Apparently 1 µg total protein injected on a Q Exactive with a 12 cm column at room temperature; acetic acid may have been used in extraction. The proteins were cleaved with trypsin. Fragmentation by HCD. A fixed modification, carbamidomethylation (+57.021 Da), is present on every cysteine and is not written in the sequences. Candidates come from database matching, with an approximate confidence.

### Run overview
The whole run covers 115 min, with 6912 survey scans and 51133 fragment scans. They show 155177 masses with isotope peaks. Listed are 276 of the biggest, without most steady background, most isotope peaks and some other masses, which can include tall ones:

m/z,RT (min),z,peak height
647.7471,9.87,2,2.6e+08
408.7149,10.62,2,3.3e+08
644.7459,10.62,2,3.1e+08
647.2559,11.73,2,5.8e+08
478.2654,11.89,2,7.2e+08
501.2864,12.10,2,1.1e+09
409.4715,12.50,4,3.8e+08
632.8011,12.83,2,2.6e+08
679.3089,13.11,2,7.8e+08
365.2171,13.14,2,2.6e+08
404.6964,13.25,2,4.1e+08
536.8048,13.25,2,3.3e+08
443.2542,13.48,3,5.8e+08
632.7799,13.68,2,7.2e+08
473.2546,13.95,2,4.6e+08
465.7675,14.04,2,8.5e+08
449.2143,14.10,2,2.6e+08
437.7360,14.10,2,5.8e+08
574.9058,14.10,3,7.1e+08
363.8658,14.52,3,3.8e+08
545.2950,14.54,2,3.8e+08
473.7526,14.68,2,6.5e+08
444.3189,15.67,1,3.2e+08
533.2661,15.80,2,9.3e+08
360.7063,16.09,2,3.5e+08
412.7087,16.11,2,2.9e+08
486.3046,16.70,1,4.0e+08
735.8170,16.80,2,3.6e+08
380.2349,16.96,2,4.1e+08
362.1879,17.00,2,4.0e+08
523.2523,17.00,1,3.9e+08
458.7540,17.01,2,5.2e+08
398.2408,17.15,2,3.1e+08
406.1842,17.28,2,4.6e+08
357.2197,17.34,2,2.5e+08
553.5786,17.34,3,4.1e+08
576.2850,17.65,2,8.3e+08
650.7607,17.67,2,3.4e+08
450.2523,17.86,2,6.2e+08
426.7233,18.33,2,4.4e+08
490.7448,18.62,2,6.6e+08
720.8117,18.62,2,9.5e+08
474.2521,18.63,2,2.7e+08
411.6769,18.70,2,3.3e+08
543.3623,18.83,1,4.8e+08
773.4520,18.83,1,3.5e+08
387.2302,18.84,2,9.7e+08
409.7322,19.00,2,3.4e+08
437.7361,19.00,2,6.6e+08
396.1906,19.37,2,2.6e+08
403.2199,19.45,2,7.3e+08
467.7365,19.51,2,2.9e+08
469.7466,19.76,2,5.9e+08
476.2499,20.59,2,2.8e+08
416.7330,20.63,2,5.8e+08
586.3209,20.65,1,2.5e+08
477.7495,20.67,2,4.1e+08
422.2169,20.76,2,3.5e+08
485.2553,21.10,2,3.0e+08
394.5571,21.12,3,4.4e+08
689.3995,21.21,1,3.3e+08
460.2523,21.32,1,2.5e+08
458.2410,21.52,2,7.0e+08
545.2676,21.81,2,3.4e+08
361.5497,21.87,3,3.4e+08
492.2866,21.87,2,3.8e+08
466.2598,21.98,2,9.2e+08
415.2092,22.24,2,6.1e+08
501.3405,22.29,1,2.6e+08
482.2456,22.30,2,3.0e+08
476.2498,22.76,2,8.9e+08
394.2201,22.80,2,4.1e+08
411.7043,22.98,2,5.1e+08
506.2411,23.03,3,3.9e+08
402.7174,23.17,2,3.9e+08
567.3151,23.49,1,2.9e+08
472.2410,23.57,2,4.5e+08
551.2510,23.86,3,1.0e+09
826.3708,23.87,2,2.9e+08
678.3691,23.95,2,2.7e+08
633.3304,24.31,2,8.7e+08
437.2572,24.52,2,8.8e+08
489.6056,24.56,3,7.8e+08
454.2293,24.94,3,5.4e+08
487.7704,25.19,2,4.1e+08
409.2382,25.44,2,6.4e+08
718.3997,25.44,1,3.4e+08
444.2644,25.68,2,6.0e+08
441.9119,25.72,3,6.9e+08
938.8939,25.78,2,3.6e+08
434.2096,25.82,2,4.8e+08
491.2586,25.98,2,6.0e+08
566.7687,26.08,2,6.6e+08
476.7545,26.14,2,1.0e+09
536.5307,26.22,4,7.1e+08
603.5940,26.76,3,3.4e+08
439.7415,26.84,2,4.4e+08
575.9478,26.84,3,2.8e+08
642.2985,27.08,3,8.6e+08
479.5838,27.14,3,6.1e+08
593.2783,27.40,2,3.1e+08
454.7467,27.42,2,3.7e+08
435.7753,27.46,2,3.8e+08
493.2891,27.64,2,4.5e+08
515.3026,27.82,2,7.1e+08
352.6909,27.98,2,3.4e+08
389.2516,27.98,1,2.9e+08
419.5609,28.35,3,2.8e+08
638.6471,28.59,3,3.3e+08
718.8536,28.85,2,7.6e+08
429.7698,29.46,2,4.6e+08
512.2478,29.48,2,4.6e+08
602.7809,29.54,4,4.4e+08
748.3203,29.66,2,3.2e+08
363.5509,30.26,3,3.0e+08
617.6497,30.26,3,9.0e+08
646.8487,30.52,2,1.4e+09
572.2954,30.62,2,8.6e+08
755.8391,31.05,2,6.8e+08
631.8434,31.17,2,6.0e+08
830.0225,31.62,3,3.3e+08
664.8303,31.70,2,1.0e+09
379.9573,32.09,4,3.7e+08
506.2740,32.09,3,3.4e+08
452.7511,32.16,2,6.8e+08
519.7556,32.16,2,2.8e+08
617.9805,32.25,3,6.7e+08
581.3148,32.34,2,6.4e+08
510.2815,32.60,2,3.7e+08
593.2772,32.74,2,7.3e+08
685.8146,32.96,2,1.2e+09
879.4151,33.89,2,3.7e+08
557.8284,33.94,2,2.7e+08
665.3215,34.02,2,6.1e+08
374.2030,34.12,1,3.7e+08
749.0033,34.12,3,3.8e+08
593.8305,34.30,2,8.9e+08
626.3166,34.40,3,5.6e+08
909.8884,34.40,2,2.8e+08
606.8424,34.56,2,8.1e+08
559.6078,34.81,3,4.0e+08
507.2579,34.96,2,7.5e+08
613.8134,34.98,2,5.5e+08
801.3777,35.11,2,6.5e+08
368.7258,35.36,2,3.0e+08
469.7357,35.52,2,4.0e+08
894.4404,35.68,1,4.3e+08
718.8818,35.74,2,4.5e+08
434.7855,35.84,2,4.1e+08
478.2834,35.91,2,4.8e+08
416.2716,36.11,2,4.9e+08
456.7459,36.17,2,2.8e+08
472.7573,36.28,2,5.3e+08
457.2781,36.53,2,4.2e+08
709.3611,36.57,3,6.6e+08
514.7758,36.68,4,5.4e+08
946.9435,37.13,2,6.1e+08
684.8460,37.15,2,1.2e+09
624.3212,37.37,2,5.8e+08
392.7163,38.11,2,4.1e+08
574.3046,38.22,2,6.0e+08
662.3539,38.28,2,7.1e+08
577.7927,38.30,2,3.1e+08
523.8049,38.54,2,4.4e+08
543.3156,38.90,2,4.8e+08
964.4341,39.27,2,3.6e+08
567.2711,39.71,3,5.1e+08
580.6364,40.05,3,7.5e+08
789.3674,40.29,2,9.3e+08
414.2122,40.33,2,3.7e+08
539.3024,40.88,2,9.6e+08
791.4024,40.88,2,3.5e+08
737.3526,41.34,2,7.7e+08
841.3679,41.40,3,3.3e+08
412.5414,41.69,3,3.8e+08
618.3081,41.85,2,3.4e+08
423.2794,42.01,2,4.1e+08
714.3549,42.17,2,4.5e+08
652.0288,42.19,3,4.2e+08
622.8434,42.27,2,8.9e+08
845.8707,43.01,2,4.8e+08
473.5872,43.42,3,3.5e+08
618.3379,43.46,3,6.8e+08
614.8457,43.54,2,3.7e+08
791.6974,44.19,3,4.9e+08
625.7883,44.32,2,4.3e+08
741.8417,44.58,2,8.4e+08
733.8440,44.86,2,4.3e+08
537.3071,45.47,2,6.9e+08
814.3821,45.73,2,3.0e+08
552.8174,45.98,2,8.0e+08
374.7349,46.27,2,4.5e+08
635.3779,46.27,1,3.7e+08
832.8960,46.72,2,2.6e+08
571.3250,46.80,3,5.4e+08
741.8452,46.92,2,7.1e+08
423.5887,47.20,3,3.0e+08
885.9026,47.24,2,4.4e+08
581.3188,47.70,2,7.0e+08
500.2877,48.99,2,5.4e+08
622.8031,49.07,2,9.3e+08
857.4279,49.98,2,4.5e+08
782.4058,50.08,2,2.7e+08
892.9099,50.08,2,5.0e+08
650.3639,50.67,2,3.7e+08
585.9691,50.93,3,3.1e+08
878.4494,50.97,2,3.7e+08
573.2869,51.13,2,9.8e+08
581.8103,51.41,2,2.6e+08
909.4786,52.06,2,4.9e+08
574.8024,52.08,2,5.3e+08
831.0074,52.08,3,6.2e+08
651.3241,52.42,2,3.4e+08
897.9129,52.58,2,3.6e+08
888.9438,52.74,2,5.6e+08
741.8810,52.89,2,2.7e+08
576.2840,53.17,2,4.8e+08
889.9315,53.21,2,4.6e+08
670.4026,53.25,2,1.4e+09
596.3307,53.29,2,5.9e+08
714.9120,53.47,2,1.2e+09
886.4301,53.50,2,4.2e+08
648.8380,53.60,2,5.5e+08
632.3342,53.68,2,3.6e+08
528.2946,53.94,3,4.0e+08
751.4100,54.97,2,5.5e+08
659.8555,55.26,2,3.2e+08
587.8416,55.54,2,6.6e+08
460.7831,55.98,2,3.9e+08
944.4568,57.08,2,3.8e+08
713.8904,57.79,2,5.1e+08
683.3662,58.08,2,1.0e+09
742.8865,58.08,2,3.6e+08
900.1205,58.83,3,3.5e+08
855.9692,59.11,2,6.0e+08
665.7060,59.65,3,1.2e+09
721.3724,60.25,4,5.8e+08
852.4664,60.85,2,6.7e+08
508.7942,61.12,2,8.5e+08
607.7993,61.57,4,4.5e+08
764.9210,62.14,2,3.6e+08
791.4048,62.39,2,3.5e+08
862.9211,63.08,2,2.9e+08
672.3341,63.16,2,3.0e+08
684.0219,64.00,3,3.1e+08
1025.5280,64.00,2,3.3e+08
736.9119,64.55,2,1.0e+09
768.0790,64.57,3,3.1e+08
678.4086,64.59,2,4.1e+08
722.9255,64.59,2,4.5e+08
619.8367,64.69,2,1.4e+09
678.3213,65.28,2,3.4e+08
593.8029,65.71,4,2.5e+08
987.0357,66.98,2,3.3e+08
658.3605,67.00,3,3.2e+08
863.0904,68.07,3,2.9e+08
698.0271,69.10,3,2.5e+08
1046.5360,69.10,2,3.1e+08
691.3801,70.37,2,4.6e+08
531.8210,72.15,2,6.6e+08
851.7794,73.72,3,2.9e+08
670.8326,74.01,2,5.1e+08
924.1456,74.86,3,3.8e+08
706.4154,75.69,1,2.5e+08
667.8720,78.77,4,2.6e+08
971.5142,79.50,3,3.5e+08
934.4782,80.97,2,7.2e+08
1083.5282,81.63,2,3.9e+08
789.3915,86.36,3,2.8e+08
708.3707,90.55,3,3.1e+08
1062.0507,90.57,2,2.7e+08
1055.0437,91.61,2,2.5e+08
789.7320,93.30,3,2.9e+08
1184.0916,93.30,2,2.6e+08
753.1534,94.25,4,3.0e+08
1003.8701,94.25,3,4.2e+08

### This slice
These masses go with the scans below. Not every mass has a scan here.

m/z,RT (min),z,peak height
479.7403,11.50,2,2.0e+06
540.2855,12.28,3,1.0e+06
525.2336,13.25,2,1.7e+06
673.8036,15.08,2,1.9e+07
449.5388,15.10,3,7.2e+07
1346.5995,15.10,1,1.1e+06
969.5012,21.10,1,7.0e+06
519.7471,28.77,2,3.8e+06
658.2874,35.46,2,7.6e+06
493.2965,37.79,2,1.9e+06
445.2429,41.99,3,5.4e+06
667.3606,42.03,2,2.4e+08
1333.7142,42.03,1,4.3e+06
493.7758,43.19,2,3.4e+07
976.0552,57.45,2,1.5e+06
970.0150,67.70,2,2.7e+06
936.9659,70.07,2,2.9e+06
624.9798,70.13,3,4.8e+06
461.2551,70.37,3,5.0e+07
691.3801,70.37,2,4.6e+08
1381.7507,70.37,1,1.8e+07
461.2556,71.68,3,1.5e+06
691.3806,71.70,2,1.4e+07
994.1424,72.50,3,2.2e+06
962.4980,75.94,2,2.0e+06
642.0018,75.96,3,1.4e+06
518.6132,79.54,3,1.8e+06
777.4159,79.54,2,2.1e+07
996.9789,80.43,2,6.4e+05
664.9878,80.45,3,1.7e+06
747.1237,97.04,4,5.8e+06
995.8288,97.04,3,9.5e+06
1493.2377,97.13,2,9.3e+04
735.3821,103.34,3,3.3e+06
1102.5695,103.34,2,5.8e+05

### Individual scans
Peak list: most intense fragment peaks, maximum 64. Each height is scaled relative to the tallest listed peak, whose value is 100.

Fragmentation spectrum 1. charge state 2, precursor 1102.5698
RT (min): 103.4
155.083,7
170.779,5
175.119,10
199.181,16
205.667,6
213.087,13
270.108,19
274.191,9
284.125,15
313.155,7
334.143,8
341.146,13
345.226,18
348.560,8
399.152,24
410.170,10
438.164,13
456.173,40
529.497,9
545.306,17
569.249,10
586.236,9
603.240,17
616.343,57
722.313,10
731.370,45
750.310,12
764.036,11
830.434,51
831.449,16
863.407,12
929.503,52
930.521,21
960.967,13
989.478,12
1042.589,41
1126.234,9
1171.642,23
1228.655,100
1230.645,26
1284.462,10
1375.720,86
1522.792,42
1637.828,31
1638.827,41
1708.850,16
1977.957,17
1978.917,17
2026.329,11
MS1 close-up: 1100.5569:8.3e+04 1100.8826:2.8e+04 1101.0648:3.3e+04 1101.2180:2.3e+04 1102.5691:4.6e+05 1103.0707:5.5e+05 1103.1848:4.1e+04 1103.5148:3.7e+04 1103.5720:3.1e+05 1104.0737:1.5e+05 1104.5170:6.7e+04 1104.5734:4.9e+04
ID: IIGPDADFFGELVVDAAEAVR
Conf.: almost certain
Assigned peaks: 155.08: internal GP; 175.12: y(1); 199.18: a(2); 213.09: internal PD; 270.11: internal GPD; 274.19: y(2); 284.13: internal PDA; 334.14: internal ADF; 341.15: internal GPDA; 345.23: y(3); 399.15: internal PDAD; 410.17: internal DFF; 545.31: y(5); 616.34: y(6); 731.37: y(7); 830.43: y(8); 929.50: y(9); 960.97: y(18)++; 989.48: y(19)++; 1042.59: y(10); 1171.64: y(11); 1228.66: y(12); 1375.72: y(13); 1522.79: y(14); 1637.83: y(15); 1638.83: y(15) isotope; 1708.85: y(16); 1977.96: y(19)

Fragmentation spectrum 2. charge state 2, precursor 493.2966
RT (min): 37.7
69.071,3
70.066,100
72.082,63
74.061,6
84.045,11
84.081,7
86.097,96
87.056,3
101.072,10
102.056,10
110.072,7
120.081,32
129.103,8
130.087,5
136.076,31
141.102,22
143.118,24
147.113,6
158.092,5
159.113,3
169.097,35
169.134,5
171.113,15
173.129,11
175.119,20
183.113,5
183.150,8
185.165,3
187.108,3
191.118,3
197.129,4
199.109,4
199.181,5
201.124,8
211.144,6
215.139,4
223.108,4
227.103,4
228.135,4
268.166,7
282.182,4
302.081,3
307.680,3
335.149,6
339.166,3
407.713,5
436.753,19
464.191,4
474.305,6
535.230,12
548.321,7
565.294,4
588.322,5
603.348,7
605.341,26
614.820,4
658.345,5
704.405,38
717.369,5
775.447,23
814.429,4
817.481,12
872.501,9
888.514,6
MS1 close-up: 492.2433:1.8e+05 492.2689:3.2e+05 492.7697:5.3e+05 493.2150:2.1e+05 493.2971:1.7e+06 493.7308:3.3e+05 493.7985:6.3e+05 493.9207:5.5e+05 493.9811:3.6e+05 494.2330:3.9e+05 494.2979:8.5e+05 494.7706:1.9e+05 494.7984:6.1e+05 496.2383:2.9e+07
ID: IPAVGPYIR
Conf.: almost certain
Assigned peaks: 70.07: imm. P; 72.08: imm. V; 86.10: imm. L/I; 136.08: imm. Y; 141.10: internal PA-CO; 143.12: internal AV-CO; 158.09: y(1)-NH3; 169.10: internal PA; 171.11: internal AV; 175.12: y(1); 183.15: a(2); 211.14: b(2); 228.14: internal AVG; 268.17: internal PAV; 282.18: b(3); 436.75: y(8)++; 548.32: y(4); 605.34: y(5); 704.41: y(6); 775.45: y(7); 872.50: y(8)

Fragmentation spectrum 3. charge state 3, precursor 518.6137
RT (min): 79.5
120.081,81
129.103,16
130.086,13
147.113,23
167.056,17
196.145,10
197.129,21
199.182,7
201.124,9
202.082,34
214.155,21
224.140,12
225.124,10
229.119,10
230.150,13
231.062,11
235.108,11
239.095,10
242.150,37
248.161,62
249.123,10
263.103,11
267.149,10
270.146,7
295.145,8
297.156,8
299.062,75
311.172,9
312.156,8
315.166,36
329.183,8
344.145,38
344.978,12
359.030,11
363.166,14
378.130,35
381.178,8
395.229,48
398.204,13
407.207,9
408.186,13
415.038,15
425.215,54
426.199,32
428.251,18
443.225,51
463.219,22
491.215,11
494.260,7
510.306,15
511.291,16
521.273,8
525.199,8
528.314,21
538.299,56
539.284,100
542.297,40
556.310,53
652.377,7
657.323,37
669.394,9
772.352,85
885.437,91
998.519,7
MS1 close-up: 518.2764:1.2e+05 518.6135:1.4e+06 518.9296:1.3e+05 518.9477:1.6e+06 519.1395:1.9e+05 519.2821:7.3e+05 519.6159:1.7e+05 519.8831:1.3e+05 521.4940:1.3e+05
ID: QLSNLLLDDFFTK
Conf.: almost certain
Assigned peaks: 120.08: imm. F; 129.10: y(1)-H2O; 130.09: y(1)-NH3; 147.11: y(1); 201.12: internal LS; 202.08: internal SN; 214.16: a(2); 224.14: b(2)-H2O; 225.12: b(2)-NH3; 229.12: internal LD; 230.15: y(2)-H2O; 231.06: internal DD; 235.11: internal DF-CO; 242.15: b(2); 248.16: y(2); 249.12: internal FT; 263.10: internal DF; 267.15: internal FF-CO; 295.15: internal FF; 297.16: internal LSN-H2O; 311.17: b(3)-H2O; 312.16: b(3)-NH3; 315.17: internal LSN; 329.18: b(3); 344.15: internal LDD; 378.13: internal DDF; 395.23: y(3); 425.22: b(4)-H2O; 426.20: b(4)-NH3; 428.25: internal LSNL; 443.23: b(4); 491.22: internal LDDF; 525.20: internal DDFF; 528.31: a(5); 538.30: b(5)-H2O; 539.28: b(5)-NH3; 542.30: y(4); 556.31: b(5); 657.32: y(5); 669.39: b(6); 772.35: y(6); 885.44: y(7); 998.52: y(8)

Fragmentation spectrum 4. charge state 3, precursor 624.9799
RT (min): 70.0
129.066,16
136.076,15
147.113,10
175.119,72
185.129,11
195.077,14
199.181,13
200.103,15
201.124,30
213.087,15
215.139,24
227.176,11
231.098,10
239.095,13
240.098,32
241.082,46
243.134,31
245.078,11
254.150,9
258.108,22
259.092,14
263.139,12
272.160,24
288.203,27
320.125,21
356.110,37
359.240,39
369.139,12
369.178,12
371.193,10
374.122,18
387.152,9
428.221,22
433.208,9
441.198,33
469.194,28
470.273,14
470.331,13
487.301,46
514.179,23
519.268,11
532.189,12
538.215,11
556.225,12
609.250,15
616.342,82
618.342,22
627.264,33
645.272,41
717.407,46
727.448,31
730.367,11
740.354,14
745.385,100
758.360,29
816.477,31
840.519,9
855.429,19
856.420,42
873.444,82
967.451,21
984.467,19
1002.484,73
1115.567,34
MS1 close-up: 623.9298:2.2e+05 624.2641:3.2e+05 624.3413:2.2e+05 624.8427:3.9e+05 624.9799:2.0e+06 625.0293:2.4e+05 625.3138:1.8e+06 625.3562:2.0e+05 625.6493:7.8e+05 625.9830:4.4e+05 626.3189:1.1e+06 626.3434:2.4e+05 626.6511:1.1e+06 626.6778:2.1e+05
ID: EEDISAILEQEEQAIR
Conf.: almost certain
Assigned peaks: 175.12: y(1); 185.13: internal AI; 199.18: internal IL-CO; 200.10: internal QA; 201.12: internal IS; 215.14: internal LE-CO; 227.18: internal IL; 231.10: a(2); 240.10: internal EQ-H2O; 241.08: b(2)-H2O; 243.13: internal LE; 245.08: internal ED; 254.15: internal ISA-H2O; 258.11: internal EQ; 259.09: b(2); 272.16: internal ISA; 288.20: y(2); 356.11: b(3)-H2O; 359.24: y(3); 369.14: internal EQE-H2O; 371.19: internal LEQ; 374.12: b(3); 387.15: internal EQE; 428.22: y(7)-H2O++; 469.19: b(4)-H2O; 470.27: y(4)-NH3; 487.30: y(4); 556.23: b(5)-H2O; 616.34: y(5); 627.26: b(6)-H2O; 645.27: b(6); 730.37: a(7); 740.35: b(7)-H2O; 745.39: y(6); 758.36: b(7); 855.43: y(7)-H2O; 856.42: y(7)-NH3; 873.44: y(7); 984.47: y(8)-H2O; 1002.48: y(8); 1115.57: y(9)
Looks chimeric with: GDFLVVVTGWR (2+), giving 320.13: b(3); 433.21: b(4); 519.27: y(4); 717.41: y(6); 816.48: y(7)

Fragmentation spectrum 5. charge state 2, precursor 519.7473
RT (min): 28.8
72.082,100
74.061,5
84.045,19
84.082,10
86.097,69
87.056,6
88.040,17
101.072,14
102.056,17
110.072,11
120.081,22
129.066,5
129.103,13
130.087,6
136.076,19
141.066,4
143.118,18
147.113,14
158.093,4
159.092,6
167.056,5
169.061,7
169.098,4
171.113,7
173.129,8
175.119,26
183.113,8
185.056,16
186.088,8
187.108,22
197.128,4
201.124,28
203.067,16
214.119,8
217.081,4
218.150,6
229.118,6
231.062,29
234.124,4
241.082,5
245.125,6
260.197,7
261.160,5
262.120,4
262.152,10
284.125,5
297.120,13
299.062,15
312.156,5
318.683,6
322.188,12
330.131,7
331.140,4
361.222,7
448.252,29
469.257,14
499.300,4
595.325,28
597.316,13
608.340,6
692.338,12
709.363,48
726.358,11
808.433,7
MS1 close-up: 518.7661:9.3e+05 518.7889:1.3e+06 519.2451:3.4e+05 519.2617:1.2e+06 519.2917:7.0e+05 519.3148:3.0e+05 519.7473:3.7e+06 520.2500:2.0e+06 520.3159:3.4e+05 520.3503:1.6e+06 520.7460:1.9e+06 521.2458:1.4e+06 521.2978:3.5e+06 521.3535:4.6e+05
ID: DDVNFSVSR
Conf.: almost certain
Assigned peaks: 72.08: imm. V; 87.06: imm. N; 88.04: a(1); 120.08: imm. F; 158.09: y(1)-NH3; 169.10: internal SV-H2O; 175.12: y(1); 187.11: internal SV; 203.07: a(2); 214.12: internal VN; 231.06: b(2); 234.12: internal NF-CO; 245.13: y(2)-NH3; 262.12: internal NF; 262.15: y(2); 330.13: b(3); 361.22: y(3); 448.25: y(4); 595.33: y(5); 692.34: y(6)-NH3; 709.36: y(6); 808.43: y(7)

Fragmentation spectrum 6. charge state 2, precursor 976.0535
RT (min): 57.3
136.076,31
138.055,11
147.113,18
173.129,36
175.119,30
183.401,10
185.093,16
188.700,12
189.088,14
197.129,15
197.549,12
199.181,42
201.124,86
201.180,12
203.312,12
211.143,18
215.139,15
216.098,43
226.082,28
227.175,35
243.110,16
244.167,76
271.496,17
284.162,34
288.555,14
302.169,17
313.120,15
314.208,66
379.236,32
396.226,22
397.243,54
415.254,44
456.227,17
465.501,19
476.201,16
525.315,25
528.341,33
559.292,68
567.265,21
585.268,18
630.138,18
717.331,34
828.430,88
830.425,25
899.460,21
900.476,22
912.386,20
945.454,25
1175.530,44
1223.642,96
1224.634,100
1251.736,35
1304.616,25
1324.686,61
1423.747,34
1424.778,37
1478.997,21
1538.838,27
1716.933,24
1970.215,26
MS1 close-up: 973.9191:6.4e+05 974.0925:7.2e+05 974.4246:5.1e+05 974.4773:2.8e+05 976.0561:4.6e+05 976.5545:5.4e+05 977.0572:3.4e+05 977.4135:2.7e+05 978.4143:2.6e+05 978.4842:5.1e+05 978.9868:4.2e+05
ID: LISTLVTPLNAPATPSMPK
Conf.: almost certain
Assigned peaks: 147.11: y(1); 199.18: a(2); 227.18: b(2); 244.17: y(2); 284.16: internal IST-H2O; 302.17: internal IST; 314.21: b(3); 396.23: internal PLNA; 397.24: b(4)-H2O; 415.25: b(4); 528.34: b(5); 559.29: y(5); 585.27: internal PATPSM; 828.43: y(8); 899.46: y(9); 1223.64: y(12); 1324.69: y(13); 1423.75: y(14)

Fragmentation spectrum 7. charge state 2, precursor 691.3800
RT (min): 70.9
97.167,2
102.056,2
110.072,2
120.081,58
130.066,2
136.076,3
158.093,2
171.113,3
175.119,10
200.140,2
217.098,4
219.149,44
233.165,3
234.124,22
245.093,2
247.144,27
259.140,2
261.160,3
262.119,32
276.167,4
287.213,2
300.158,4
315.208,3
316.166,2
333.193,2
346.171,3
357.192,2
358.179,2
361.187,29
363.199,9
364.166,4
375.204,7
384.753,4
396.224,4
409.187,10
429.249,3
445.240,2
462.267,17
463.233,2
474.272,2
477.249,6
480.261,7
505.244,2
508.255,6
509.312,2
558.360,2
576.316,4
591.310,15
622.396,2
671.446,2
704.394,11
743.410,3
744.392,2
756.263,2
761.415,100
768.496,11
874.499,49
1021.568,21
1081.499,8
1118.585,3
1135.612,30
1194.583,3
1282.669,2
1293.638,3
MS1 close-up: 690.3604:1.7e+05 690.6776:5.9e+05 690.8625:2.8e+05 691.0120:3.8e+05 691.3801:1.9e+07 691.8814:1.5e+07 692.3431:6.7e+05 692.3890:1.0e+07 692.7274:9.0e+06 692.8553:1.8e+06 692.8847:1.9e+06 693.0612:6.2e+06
ID: VFNFLGLEVSTR
Conf.: almost certain
Assigned peaks: 102.06: imm. E; 120.08: imm. F; 158.09: y(1)-NH3; 171.11: internal LG; 175.12: y(1); 219.15: a(2); 233.17: internal FL-CO; 234.12: internal FN-CO; 247.14: b(2); 259.14: y(2)-NH3; 261.16: internal FL; 262.12: internal FN; 276.17: y(2); 300.16: internal GLE; 333.19: a(3); 346.17: y(3)-NH3; 361.19: b(3); 363.20: y(3); 375.20: internal NFL; 409.19: internal FNF; 445.24: y(4)-NH3; 462.27: y(4); 480.26: a(4); 508.26: b(4); 591.31: y(5); 704.39: y(6); 743.41: y(7)-H2O; 744.39: y(7)-NH3; 761.42: y(7); 874.50: y(8); 1021.57: y(9); 1118.59: y(10)-NH3; 1135.61: y(10); 1282.67: y(11)

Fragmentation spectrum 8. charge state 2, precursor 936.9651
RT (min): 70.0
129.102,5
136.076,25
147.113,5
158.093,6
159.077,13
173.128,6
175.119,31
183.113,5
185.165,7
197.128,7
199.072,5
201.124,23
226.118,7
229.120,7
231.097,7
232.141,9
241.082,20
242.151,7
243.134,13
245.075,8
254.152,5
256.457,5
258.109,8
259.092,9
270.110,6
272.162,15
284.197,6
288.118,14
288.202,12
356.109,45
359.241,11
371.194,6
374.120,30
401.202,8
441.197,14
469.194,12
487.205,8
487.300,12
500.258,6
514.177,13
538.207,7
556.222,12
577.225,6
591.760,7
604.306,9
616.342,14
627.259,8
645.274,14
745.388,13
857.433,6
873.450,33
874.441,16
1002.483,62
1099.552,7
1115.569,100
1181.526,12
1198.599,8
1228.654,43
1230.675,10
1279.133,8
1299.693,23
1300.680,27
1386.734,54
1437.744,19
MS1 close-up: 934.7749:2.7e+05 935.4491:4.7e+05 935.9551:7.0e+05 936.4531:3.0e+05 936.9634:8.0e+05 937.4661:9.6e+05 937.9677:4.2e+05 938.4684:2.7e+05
The same neutral mass as scan 4, in a different charge state and at about the same time. Shared peaks include that scan's y(2), y(3), y(4), y(5), y(6), y(7), y(8) and y(9).
ID: EEDISAILEQEEQAIR
Conf.: almost certain
Assigned peaks: 158.09: y(1)-NH3; 159.08: internal SA; 173.13: internal IS-CO; 175.12: y(1); 183.11: internal IS-H2O; 201.12: internal IS; 229.12: internal DI; 231.10: a(2); 241.08: b(2)-H2O; 243.13: internal LE; 245.08: internal ED; 254.15: internal ISA-H2O; 258.11: internal EQ; 259.09: b(2); 272.16: internal ISA; 288.20: y(2); 356.11: b(3)-H2O; 359.24: y(3); 371.19: internal LEQ; 374.12: b(3); 469.19: b(4)-H2O; 487.21: b(4); 487.30: y(4); 556.22: b(5)-H2O; 616.34: y(5); 627.26: b(6)-H2O; 645.27: b(6); 745.39: y(6); 873.45: y(7); 1002.48: y(8); 1115.57: y(9); 1228.65: y(10); 1299.69: y(11); 1386.73: y(12)

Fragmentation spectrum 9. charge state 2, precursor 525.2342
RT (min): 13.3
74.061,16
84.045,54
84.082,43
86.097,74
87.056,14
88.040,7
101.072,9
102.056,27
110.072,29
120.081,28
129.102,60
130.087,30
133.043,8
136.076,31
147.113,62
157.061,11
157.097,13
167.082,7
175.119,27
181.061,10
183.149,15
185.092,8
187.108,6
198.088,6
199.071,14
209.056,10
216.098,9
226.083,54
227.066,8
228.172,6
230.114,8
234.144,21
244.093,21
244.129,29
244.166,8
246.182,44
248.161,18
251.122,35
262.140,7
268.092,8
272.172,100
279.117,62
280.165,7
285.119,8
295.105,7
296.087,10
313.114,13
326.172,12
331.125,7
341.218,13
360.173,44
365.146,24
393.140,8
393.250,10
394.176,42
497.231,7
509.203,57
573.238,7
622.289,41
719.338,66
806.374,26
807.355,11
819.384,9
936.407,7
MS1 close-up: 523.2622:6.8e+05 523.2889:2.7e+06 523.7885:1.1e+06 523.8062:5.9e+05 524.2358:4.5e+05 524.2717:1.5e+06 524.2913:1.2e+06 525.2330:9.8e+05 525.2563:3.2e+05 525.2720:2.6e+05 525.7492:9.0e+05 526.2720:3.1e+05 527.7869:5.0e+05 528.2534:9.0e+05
ID: ENSPLDCSK
Conf.: almost certain
Assigned peaks: 84.05: imm. E-H2O; 84.08: imm. K-NH3; 86.10: imm. L/I; 87.06: imm. N; 88.04: imm. D; 102.06: a(1); 129.10: y(1)-H2O; 130.09: y(1)-NH3; 133.04: imm. C(cam); 147.11: y(1); 157.10: internal SP-CO; 167.08: internal SP-H2O; 185.09: internal SP; 216.10: a(2); 226.08: b(2)-H2O; 227.07: b(2)-NH3; 234.14: y(2); 244.09: b(2); 313.11: b(3)-H2O; 326.17: internal PLD; 331.13: b(3); 360.17: y(6)++; 394.18: y(3); 509.20: y(4); 573.24: internal PLDCS; 622.29: y(5); 719.34: y(6); 806.37: y(7)

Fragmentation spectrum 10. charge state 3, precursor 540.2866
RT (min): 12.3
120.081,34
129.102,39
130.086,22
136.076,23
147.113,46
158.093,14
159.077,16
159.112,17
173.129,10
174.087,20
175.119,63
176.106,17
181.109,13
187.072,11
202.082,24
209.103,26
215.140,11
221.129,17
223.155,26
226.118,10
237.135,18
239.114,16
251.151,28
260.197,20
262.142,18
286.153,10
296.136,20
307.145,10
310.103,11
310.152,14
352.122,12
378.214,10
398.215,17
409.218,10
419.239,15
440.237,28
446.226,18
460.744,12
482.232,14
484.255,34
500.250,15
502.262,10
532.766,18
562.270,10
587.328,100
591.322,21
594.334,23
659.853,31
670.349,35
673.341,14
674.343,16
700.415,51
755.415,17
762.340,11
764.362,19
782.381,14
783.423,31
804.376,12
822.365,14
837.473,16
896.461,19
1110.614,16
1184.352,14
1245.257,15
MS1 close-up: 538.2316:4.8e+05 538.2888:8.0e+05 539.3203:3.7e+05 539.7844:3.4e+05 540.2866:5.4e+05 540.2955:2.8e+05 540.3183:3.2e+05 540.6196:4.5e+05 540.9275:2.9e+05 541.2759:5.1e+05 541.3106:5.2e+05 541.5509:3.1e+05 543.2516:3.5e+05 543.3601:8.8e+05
ID: NSVHATTAHIGQVQR
Conf.: almost certain
Assigned peaks: 158.09: y(1)-NH3; 174.09: a(2); 175.12: y(1); 202.08: b(2); 286.15: y(2)-NH3; 310.15: internal HAT; 409.22: internal VHAT; 419.24: y(7)++; 440.24: y(12)+++; 587.33: y(5); 591.32: y(11)++; 659.85: y(12)++; 700.42: y(6); 782.38: b(8); 837.47: y(7); 1110.61: y(10)

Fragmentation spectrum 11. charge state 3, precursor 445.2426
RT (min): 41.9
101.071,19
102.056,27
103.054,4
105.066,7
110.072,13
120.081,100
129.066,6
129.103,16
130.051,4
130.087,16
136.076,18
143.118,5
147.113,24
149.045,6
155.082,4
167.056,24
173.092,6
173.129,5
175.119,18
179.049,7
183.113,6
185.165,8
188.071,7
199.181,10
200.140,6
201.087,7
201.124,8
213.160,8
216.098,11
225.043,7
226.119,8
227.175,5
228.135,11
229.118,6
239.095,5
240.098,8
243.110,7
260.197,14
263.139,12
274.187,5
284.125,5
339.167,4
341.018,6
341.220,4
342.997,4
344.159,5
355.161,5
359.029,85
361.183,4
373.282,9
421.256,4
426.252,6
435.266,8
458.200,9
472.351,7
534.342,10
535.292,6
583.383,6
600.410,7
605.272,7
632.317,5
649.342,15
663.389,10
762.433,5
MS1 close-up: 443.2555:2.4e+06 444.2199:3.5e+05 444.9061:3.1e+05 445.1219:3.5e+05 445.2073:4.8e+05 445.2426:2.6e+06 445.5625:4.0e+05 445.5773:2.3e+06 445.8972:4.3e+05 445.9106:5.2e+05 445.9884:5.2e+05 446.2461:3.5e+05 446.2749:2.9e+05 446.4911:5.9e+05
ID: SQQNFEQVILK
Conf.: almost certain
Assigned peaks: 101.07: imm. Q; 102.06: imm. E; 120.08: imm. F; 129.10: y(1)-H2O; 130.09: y(1)-NH3; 147.11: y(1); 216.10: b(2); 260.20: y(2); 341.22: internal QVI; 344.16: b(3); 373.28: y(3); 458.20: b(4); 472.35: y(4); 583.38: y(5)-NH3; 600.41: y(5); 605.27: b(5)

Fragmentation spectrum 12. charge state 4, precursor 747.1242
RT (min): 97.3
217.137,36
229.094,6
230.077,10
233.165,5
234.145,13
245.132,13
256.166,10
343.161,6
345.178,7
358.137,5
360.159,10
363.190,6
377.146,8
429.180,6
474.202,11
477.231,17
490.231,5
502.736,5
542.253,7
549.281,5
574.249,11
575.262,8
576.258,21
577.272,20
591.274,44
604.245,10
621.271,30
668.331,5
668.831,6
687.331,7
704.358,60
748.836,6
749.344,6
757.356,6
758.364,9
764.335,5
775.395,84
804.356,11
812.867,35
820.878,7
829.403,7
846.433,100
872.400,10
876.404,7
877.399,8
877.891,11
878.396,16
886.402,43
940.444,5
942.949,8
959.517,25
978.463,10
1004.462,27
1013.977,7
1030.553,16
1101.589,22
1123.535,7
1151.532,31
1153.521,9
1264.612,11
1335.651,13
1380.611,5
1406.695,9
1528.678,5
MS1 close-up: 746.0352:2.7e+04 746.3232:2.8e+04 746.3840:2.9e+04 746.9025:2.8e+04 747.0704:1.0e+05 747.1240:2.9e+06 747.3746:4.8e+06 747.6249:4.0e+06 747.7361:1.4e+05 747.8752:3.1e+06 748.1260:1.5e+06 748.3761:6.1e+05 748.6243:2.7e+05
ID: MLDNFPDNLHPMAQFIAAIAALNNESK
Conf.: almost certain
Assigned peaks: 217.14: a(2); 229.09: internal NN; 230.08: internal DN; 234.15: y(2); 245.13: b(2); 256.17: internal IAA; 343.16: internal LDN; 345.18: y(3)-H2O; 358.14: internal NNE; 360.16: b(3); 363.19: y(3); 377.15: internal DNF; 474.20: b(4); 477.23: y(4); 490.23: internal LDNF; 574.25: y(5)-NH3; 575.26: internal PMAQF; 577.27: internal PDNLH; 591.27: y(5); 604.25: b(5)-NH3; 621.27: b(5); 687.33: y(6)-NH3; 704.36: y(6); 748.84: b(13)++; 749.34: b(13)++ isotope; 758.36: y(7)-NH3; 775.40: y(7); 804.36: b(14)-NH3++; 812.87: b(14)++; 829.40: y(8)-NH3; 846.43: y(8); 877.40: b(15)-H2O++; 877.89: b(15)-NH3++; 878.40: b(15)-NH3++ isotope; 886.40: b(15)++; 942.95: b(16)++; 959.52: y(9); 978.46: b(17)++; 1013.98: b(18)++; 1030.55: y(10); 1101.59: y(11)

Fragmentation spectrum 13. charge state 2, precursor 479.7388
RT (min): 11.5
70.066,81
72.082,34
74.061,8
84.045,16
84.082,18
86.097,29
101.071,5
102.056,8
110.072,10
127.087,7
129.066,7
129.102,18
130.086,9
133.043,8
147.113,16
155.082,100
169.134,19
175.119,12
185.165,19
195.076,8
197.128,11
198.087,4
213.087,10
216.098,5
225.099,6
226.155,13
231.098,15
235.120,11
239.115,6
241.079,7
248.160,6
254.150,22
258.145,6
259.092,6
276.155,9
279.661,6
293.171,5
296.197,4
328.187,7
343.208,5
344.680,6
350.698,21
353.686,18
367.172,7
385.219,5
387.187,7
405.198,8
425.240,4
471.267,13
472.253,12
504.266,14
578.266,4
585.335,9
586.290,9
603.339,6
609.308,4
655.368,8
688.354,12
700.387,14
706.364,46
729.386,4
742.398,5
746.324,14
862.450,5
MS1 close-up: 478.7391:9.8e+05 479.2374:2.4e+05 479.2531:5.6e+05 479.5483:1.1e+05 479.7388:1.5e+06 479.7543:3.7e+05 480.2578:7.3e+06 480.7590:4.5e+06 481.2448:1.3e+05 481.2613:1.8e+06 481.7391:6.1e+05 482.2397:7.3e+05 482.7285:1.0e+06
ID: EEPVVEEK
Conf.: highly likely
Assigned peaks: 70.07: imm. P; 72.08: imm. V; 84.05: imm. E-H2O; 84.08: imm. K-NH3; 102.06: a(1); 129.10: y(1)-H2O; 130.09: y(1)-NH3; 147.11: y(1); 231.10: a(2); 241.08: b(2)-H2O; 258.15: y(2)-H2O; 259.09: b(2); 276.16: y(2); 296.20: internal PVV; 328.19: internal VVE; 350.70: y(6)++; 387.19: y(3)-H2O; 405.20: y(3); 425.24: internal EPVV; 504.27: y(4); 603.34: y(5); 700.39: y(6)

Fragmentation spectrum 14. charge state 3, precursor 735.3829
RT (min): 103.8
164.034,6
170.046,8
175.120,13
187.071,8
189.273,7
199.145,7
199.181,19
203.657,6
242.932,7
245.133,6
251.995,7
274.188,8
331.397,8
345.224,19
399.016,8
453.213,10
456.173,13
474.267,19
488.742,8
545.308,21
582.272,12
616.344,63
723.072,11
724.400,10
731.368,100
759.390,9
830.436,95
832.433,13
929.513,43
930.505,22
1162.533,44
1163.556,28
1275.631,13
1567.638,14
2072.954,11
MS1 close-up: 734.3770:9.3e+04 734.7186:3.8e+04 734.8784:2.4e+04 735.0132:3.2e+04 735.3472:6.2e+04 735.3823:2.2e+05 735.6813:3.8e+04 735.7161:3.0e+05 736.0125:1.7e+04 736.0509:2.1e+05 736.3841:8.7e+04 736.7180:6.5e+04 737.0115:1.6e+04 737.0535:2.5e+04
Same neutral mass as scan 1, in a different charge state and at about the same time. Recurring here: scan 1's y(1), y(2), y(3), y(5), y(6), y(7), y(8) and y(9).
ID: IIGPDADFFGELVVDAAEAVR
Conf.: almost certain
Assigned peaks: 175.12: y(1); 187.07: internal DA; 199.15: internal VV; 199.18: a(2); 274.19: y(2); 345.22: y(3); 474.27: y(4); 545.31: y(5); 616.34: y(6); 731.37: y(7); 830.44: y(8); 929.51: y(9); 1162.53: b(11); 1275.63: b(12)

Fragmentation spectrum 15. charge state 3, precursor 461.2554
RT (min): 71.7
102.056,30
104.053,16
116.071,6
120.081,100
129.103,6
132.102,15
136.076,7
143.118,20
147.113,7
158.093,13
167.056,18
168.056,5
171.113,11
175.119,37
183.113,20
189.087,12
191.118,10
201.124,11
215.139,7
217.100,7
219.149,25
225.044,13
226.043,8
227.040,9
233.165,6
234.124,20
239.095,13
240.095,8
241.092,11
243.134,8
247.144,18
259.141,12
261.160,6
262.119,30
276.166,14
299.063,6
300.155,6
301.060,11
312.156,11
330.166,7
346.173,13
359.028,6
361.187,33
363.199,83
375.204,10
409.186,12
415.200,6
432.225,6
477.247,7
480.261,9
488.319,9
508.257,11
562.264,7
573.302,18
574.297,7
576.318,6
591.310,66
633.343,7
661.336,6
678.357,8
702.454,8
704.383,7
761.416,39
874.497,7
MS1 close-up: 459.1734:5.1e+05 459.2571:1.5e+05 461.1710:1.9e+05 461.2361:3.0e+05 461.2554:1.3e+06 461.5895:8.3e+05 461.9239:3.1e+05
Same neutral mass as scan 7, at another charge. The peaks in common include that scan's b(3), b(4), y(1), y(2), y(3), y(5), y(7) and y(8).
ID: VFNFLGLEVSTR
Conf.: almost certain
Assigned peaks: 102.06: imm. E; 120.08: imm. F; 143.12: internal LG-CO; 158.09: y(1)-NH3; 171.11: internal LG; 175.12: y(1); 189.09: internal ST; 215.14: internal LE-CO; 219.15: a(2); 233.17: internal FL-CO; 234.12: internal FN-CO; 243.13: internal LE; 247.14: b(2); 259.14: y(2)-NH3; 261.16: internal FL; 262.12: internal FN; 276.17: y(2); 300.16: internal GLE; 346.17: y(3)-NH3; 361.19: b(3); 363.20: y(3); 375.20: internal NFL; 409.19: internal FNF; 432.23: internal NFLG; 480.26: a(4); 508.26: b(4); 573.30: y(5)-H2O; 591.31: y(5); 661.34: b(6)-NH3; 678.36: b(6); 761.42: y(7); 874.50: y(8)

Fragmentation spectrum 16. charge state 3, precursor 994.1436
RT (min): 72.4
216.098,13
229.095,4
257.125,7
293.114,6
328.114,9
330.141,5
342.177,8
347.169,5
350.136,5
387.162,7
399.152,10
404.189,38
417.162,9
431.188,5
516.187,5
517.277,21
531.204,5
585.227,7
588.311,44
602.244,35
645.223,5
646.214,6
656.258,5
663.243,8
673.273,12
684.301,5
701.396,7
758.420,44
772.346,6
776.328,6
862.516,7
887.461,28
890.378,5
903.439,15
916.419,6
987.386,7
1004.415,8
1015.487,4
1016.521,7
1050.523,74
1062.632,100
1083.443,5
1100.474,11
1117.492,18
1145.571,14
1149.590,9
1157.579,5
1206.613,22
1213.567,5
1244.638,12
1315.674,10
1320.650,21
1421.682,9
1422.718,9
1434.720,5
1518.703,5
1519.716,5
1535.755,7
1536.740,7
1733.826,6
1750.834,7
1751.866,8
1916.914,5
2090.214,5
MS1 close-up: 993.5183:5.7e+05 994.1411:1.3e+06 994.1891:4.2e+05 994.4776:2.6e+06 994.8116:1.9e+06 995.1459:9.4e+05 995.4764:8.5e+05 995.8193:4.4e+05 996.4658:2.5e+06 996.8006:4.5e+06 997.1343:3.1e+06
ID: SGGMSNELNNIISQNTNGVYEGIAIGGDR
Conf.: almost certain
Assigned peaks: 216.10: internal SQ; 229.10: internal NN; 293.11: internal YE; 330.14: y(3)-NH3; 342.18: internal LNN; 347.17: y(3); 350.14: internal YEG; 387.16: y(4)-NH3; 404.19: y(4); 431.19: internal SQNT; 516.19: b(6)-H2O; 517.28: y(5); 588.31: y(6); 645.22: b(7)-H2O; 646.21: b(7)-NH3; 663.24: b(7); 701.40: y(7); 758.42: y(8); 776.33: b(8); 887.46: y(9); 890.38: b(9); 987.39: b(10)-NH3; 1004.42: b(10); 1050.52: y(10); 1100.47: b(11)-NH3; 1117.49: b(11); 1149.59: y(11); 1206.61: y(12); 1213.57: b(12)-NH3; 1320.65: y(13); 1518.70: y(15)-NH3; 1519.72: y(15)-NH3 isotope; 1535.76: y(15); 1733.83: y(17)-NH3; 1750.83: y(17)

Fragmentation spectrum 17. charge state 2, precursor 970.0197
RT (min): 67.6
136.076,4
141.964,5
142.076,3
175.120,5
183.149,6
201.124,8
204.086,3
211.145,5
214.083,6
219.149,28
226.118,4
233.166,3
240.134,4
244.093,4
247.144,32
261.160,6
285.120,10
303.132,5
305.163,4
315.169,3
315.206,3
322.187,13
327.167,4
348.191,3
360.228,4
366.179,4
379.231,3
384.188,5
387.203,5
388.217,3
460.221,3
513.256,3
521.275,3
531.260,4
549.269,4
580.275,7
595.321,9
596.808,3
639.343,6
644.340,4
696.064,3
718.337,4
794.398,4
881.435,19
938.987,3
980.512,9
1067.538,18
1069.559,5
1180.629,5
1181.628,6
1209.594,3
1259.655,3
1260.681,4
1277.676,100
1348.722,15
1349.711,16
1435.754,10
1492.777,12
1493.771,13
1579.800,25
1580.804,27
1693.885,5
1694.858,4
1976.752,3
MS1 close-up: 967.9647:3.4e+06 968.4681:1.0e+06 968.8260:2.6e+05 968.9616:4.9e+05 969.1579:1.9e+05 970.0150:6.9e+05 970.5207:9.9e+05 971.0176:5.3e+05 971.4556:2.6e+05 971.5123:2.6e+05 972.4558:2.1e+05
ID: VFISGSAPLSVSTIEEFR
Conf.: almost certain
Assigned peaks: 175.12: y(1); 183.15: internal PL-CO; 201.12: internal IS; 211.15: internal PL; 219.15: a(2); 233.17: internal FI-CO; 247.14: b(2); 261.16: internal FI; 303.13: internal SGSA; 305.16: y(2)-NH3; 322.19: y(2); 348.19: internal FIS; 360.23: b(3); 580.28: y(4); 639.34: y(11)++; 644.34: b(7)-H2O; 794.40: y(6); 881.44: y(7); 980.51: y(8); 1067.54: y(9); 1180.63: y(10); 1181.63: y(10) isotope; 1259.66: y(11)-H2O; 1277.68: y(11); 1348.72: y(12); 1435.75: y(13); 1492.78: y(14); 1493.77: y(14) isotope; 1579.80: y(15); 1580.80: y(15) isotope

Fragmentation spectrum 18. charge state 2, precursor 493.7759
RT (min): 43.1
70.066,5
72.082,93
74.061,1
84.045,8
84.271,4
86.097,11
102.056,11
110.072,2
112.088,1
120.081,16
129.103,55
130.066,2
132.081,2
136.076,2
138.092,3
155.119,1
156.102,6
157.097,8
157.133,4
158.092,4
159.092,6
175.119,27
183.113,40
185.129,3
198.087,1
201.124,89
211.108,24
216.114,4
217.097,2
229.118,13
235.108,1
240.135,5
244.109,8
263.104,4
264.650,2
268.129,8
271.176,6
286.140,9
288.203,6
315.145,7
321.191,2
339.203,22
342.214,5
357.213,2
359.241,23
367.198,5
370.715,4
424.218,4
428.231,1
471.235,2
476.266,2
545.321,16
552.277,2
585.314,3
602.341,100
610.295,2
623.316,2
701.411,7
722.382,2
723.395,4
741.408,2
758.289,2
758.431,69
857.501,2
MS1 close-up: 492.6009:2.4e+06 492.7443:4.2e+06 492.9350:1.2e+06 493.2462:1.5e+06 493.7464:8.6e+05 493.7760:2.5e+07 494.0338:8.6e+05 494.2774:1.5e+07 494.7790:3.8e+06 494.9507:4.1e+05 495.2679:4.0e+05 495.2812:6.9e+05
ID: EVGVGWAIR
Conf.: almost certain
Assigned peaks: 72.08: imm. V; 84.05: imm. E-H2O; 86.10: imm. L/I; 102.06: a(1); 112.09: imm. R-NH3; 129.10: internal VG-CO; 157.10: internal VG; 157.13: internal AI-CO; 158.09: y(1)-NH3; 159.09: imm. W; 175.12: y(1); 185.13: internal AI; 201.12: a(2); 211.11: b(2)-H2O; 216.11: internal GW-CO; 229.12: b(2); 244.11: internal GW; 264.65: y(4)-NH3++; 268.13: b(3)-H2O; 271.18: y(2)-NH3; 286.14: b(3); 288.20: y(2); 315.15: internal GWA; 342.21: y(3)-NH3; 359.24: y(3); 367.20: b(4)-H2O; 424.22: b(5)-H2O; 428.23: internal GWAI; 545.32: y(4); 585.31: y(5)-NH3; 602.34: y(5); 610.30: b(6)-H2O; 701.41: y(6); 741.41: y(7)-NH3; 758.43: y(7); 857.50: y(8)

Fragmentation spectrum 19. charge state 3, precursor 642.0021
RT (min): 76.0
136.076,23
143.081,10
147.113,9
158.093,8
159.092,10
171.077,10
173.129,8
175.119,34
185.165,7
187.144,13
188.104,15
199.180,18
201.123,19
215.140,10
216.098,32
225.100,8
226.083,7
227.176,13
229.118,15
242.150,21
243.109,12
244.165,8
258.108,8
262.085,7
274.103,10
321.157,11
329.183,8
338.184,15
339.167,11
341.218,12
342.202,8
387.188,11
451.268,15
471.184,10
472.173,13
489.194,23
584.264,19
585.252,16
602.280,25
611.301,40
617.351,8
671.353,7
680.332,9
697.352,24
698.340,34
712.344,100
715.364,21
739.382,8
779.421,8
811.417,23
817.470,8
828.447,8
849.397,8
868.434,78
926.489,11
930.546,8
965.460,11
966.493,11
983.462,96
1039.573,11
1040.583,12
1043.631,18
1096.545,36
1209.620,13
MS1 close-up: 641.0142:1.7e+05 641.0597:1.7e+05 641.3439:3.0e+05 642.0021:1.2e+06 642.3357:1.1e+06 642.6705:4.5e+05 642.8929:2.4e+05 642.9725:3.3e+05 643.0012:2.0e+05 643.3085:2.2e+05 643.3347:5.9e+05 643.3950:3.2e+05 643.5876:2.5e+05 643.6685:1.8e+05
ID: NTSADILLLDGVTCLYR
Conf.: almost certain
Assigned peaks: 136.08: imm. Y; 158.09: y(1)-NH3; 173.13: internal VT-CO; 175.12: y(1); 188.10: a(2); 199.18: internal IL-CO; 201.12: internal VT; 216.10: b(2); 227.18: internal IL; 229.12: internal DI; 262.09: internal TC; 274.10: internal SAD; 321.16: y(2)-NH3; 338.18: y(2); 342.20: internal DIL; 387.19: internal SADI; 451.27: y(3); 471.18: b(5)-H2O; 472.17: b(5)-NH3; 489.19: b(5); 584.26: b(6)-H2O; 585.25: b(6)-NH3; 602.28: b(6); 611.30: y(4); 697.35: b(7)-H2O; 698.34: b(7)-NH3; 712.34: y(5); 715.36: b(7); 811.42: y(6); 828.45: b(8); 868.43: y(7); 965.46: y(8)-H2O; 983.46: y(8); 1096.55: y(9)

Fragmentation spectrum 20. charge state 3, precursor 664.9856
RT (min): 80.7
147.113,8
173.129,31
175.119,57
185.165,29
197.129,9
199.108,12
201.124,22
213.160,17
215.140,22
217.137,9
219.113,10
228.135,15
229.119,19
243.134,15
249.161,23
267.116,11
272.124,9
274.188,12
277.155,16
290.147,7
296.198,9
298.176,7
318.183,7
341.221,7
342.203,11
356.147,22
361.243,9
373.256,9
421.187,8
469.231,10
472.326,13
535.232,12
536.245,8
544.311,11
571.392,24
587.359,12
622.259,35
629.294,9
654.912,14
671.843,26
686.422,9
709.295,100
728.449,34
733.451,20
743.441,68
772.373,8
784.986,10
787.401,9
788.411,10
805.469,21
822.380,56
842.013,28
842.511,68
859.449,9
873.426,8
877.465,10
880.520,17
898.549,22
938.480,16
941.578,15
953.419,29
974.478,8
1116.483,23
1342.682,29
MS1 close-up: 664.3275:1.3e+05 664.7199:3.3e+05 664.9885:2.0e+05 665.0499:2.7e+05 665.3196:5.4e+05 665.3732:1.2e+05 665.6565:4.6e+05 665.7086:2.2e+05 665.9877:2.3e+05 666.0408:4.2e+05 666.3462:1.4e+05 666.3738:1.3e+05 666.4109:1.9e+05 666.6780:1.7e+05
ID: LYATESIVYMLSSNMDR
Conf.: almost certain
Assigned peaks: 175.12: y(1); 249.16: a(2); 277.16: b(2); 290.15: y(2); 421.19: y(3); 535.23: y(4); 622.26: y(5); 709.30: y(6); 822.38: y(7); 877.47: b(8); 953.42: y(8); 1116.48: y(9)

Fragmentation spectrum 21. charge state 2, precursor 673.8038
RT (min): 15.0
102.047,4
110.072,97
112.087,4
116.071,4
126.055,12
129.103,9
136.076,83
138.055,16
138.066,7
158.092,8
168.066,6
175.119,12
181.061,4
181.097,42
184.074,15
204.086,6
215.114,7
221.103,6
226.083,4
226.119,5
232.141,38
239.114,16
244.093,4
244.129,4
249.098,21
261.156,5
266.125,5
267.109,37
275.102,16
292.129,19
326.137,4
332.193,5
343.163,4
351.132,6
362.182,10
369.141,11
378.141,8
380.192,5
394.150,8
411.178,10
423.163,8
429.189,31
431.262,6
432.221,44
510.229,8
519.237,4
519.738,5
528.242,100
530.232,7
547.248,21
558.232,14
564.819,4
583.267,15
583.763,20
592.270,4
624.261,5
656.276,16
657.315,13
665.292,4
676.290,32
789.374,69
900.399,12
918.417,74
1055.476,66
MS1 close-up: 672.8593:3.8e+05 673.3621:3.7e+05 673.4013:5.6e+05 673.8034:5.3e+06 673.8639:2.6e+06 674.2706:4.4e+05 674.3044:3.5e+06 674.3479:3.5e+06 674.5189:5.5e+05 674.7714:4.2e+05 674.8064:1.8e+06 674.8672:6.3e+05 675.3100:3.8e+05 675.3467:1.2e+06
ID: YQHELEDAEGR
Conf.: almost certain
Assigned peaks: 110.07: imm. H; 112.09: imm. R-NH3; 136.08: imm. Y; 158.09: y(1)-NH3; 175.12: y(1); 215.11: y(2)-NH3; 232.14: y(2); 239.11: internal HE-CO; 249.10: internal HE-H2O; 266.13: internal QH; 267.11: internal HE; 275.10: b(2)-NH3; 292.13: b(2); 362.18: internal HEL-H2O; 380.19: internal HEL; 411.18: b(3)-H2O; 429.19: b(3); 432.22: y(4); 519.24: y(9)-H2O++; 528.24: y(9)++; 530.23: a(4); 547.25: y(5); 558.23: b(4); 583.27: y(10)-H2O++; 583.76: y(10)-NH3++; 592.27: y(10)++; 665.29: parent-NH3++; 676.29: y(6); 789.37: y(7); 900.40: y(8)-H2O; 918.42: y(8); 1055.48: y(9)

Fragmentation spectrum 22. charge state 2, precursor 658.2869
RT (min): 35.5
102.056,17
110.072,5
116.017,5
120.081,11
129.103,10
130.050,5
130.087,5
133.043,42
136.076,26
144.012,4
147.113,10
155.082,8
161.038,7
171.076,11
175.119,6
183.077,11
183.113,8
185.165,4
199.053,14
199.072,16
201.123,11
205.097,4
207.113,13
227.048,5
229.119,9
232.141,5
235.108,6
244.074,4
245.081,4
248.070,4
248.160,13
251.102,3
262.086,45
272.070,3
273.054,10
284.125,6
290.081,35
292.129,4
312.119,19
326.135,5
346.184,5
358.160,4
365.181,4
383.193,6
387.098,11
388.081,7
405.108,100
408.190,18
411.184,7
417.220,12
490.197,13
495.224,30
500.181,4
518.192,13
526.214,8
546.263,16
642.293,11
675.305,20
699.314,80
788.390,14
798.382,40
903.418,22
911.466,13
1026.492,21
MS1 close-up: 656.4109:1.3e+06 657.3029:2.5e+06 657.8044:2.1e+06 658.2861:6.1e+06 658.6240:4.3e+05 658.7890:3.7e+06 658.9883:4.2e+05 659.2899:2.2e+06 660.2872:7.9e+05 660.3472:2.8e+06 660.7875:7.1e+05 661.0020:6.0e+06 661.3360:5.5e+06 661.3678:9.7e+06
ID: CEDLVGFSCTK
Conf.: almost certain
Assigned peaks: 102.06: imm. E; 120.08: imm. F; 129.10: y(1)-H2O; 130.09: y(1)-NH3; 133.04: a(1); 147.11: y(1); 201.12: internal DL-CO; 205.10: internal GF; 207.11: internal FS-CO; 229.12: internal DL; 235.11: internal FS; 248.07: internal SC; 248.16: y(2); 262.09: a(2); 272.07: b(2)-H2O; 290.08: b(2); 292.13: internal GFS; 358.16: internal EDL; 387.10: b(3)-H2O; 405.11: b(3); 408.19: y(3); 490.20: a(4); 495.22: y(4); 500.18: b(4)-H2O; 518.19: b(4); 642.29: y(5); 699.31: y(6); 798.38: y(7); 911.47: y(8); 1026.49: y(9)

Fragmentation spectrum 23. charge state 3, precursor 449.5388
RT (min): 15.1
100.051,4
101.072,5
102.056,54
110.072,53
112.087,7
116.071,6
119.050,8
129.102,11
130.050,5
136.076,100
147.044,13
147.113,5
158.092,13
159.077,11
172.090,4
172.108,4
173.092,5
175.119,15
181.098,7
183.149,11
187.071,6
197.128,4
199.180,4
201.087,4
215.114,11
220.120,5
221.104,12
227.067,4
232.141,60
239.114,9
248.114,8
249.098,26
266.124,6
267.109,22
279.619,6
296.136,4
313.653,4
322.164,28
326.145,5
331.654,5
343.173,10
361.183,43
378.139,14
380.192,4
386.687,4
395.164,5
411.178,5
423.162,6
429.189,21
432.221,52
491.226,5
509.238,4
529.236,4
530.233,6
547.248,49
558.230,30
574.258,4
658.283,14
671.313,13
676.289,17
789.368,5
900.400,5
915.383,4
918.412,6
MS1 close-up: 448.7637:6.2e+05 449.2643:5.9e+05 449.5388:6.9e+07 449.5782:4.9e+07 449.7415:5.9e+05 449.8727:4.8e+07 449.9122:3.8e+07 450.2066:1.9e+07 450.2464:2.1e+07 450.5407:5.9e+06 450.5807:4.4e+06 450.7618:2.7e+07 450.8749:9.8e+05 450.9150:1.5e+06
Same neutral mass as scan 21, at another charge and at about the same time. Shared peaks include that scan's b(4), y(1), y(2), y(4), y(5), y(6), y(7) and y(8).
ID: YQHELEDAEGR
Conf.: almost certain
Assigned peaks: 101.07: imm. Q; 102.06: imm. E; 110.07: imm. H; 112.09: imm. R-NH3; 136.08: imm. Y; 158.09: y(1)-NH3; 159.08: internal DA-CO; 172.09: y(3)-H2O++; 173.09: internal AE-CO; 175.12: y(1); 181.10: y(3)++; 187.07: internal DA; 201.09: internal AE; 215.11: y(2)-NH3; 232.14: y(2); 239.11: internal HE-CO; 249.10: internal HE-H2O; 266.12: internal QH; 267.11: internal HE; 279.62: b(4)++; 343.17: y(3)-H2O; 361.18: y(3); 380.19: internal HEL; 395.16: internal QHE; 411.18: b(3)-H2O; 429.19: b(3); 432.22: y(4); 509.24: internal HELE; 529.24: y(5)-H2O; 530.23: a(4); 547.25: y(5); 558.23: b(4); 658.28: y(6)-H2O; 671.31: b(5); 676.29: y(6); 789.37: y(7); 900.40: y(8)-H2O; 915.38: b(7); 918.41: y(8)

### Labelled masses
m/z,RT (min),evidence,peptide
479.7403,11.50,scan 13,EEPVVEEK
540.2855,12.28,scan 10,NSVHATTAHIGQVQR
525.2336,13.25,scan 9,ENSPLDCSK
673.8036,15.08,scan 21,YQHELEDAEGR
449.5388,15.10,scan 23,YQHELEDAEGR
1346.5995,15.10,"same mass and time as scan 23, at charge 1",YQHELEDAEGR
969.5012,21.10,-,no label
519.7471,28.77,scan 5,DDVNFSVSR
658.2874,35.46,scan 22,CEDLVGFSCTK
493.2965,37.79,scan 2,IPAVGPYIR
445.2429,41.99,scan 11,SQQNFEQVILK
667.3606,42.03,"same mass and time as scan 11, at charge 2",SQQNFEQVILK
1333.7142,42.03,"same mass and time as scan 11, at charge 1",SQQNFEQVILK
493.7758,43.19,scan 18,EVGVGWAIR
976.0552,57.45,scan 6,LISTLVTPLNAPATPSMPK
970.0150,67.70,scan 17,VFISGSAPLSVSTIEEFR
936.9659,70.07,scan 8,EEDISAILEQEEQAIR
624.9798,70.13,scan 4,EEDISAILEQEEQAIR
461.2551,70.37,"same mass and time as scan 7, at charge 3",VFNFLGLEVSTR
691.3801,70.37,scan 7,VFNFLGLEVSTR
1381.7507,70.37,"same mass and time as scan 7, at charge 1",VFNFLGLEVSTR
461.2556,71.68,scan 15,VFNFLGLEVSTR
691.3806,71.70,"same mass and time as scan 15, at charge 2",VFNFLGLEVSTR
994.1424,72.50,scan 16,SGGMSNELNNIISQNTNGVYEGIAIGGDR
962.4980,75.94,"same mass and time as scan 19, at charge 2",NTSADILLLDGVTCLYR
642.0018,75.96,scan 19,NTSADILLLDGVTCLYR
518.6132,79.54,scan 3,QLSNLLLDDFFTK
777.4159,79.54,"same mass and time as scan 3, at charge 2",QLSNLLLDDFFTK
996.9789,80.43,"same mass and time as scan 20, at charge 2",LYATESIVYMLSSNMDR
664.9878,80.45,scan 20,LYATESIVYMLSSNMDR
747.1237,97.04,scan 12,MLDNFPDNLHPMAQFIAAIAALNNESK
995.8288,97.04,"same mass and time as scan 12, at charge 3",MLDNFPDNLHPMAQFIAAIAALNNESK
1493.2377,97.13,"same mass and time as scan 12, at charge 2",MLDNFPDNLHPMAQFIAAIAALNNESK
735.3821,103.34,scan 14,IIGPDADFFGELVVDAAEAVR
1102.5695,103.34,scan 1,IIGPDADFFGELVVDAAEAVR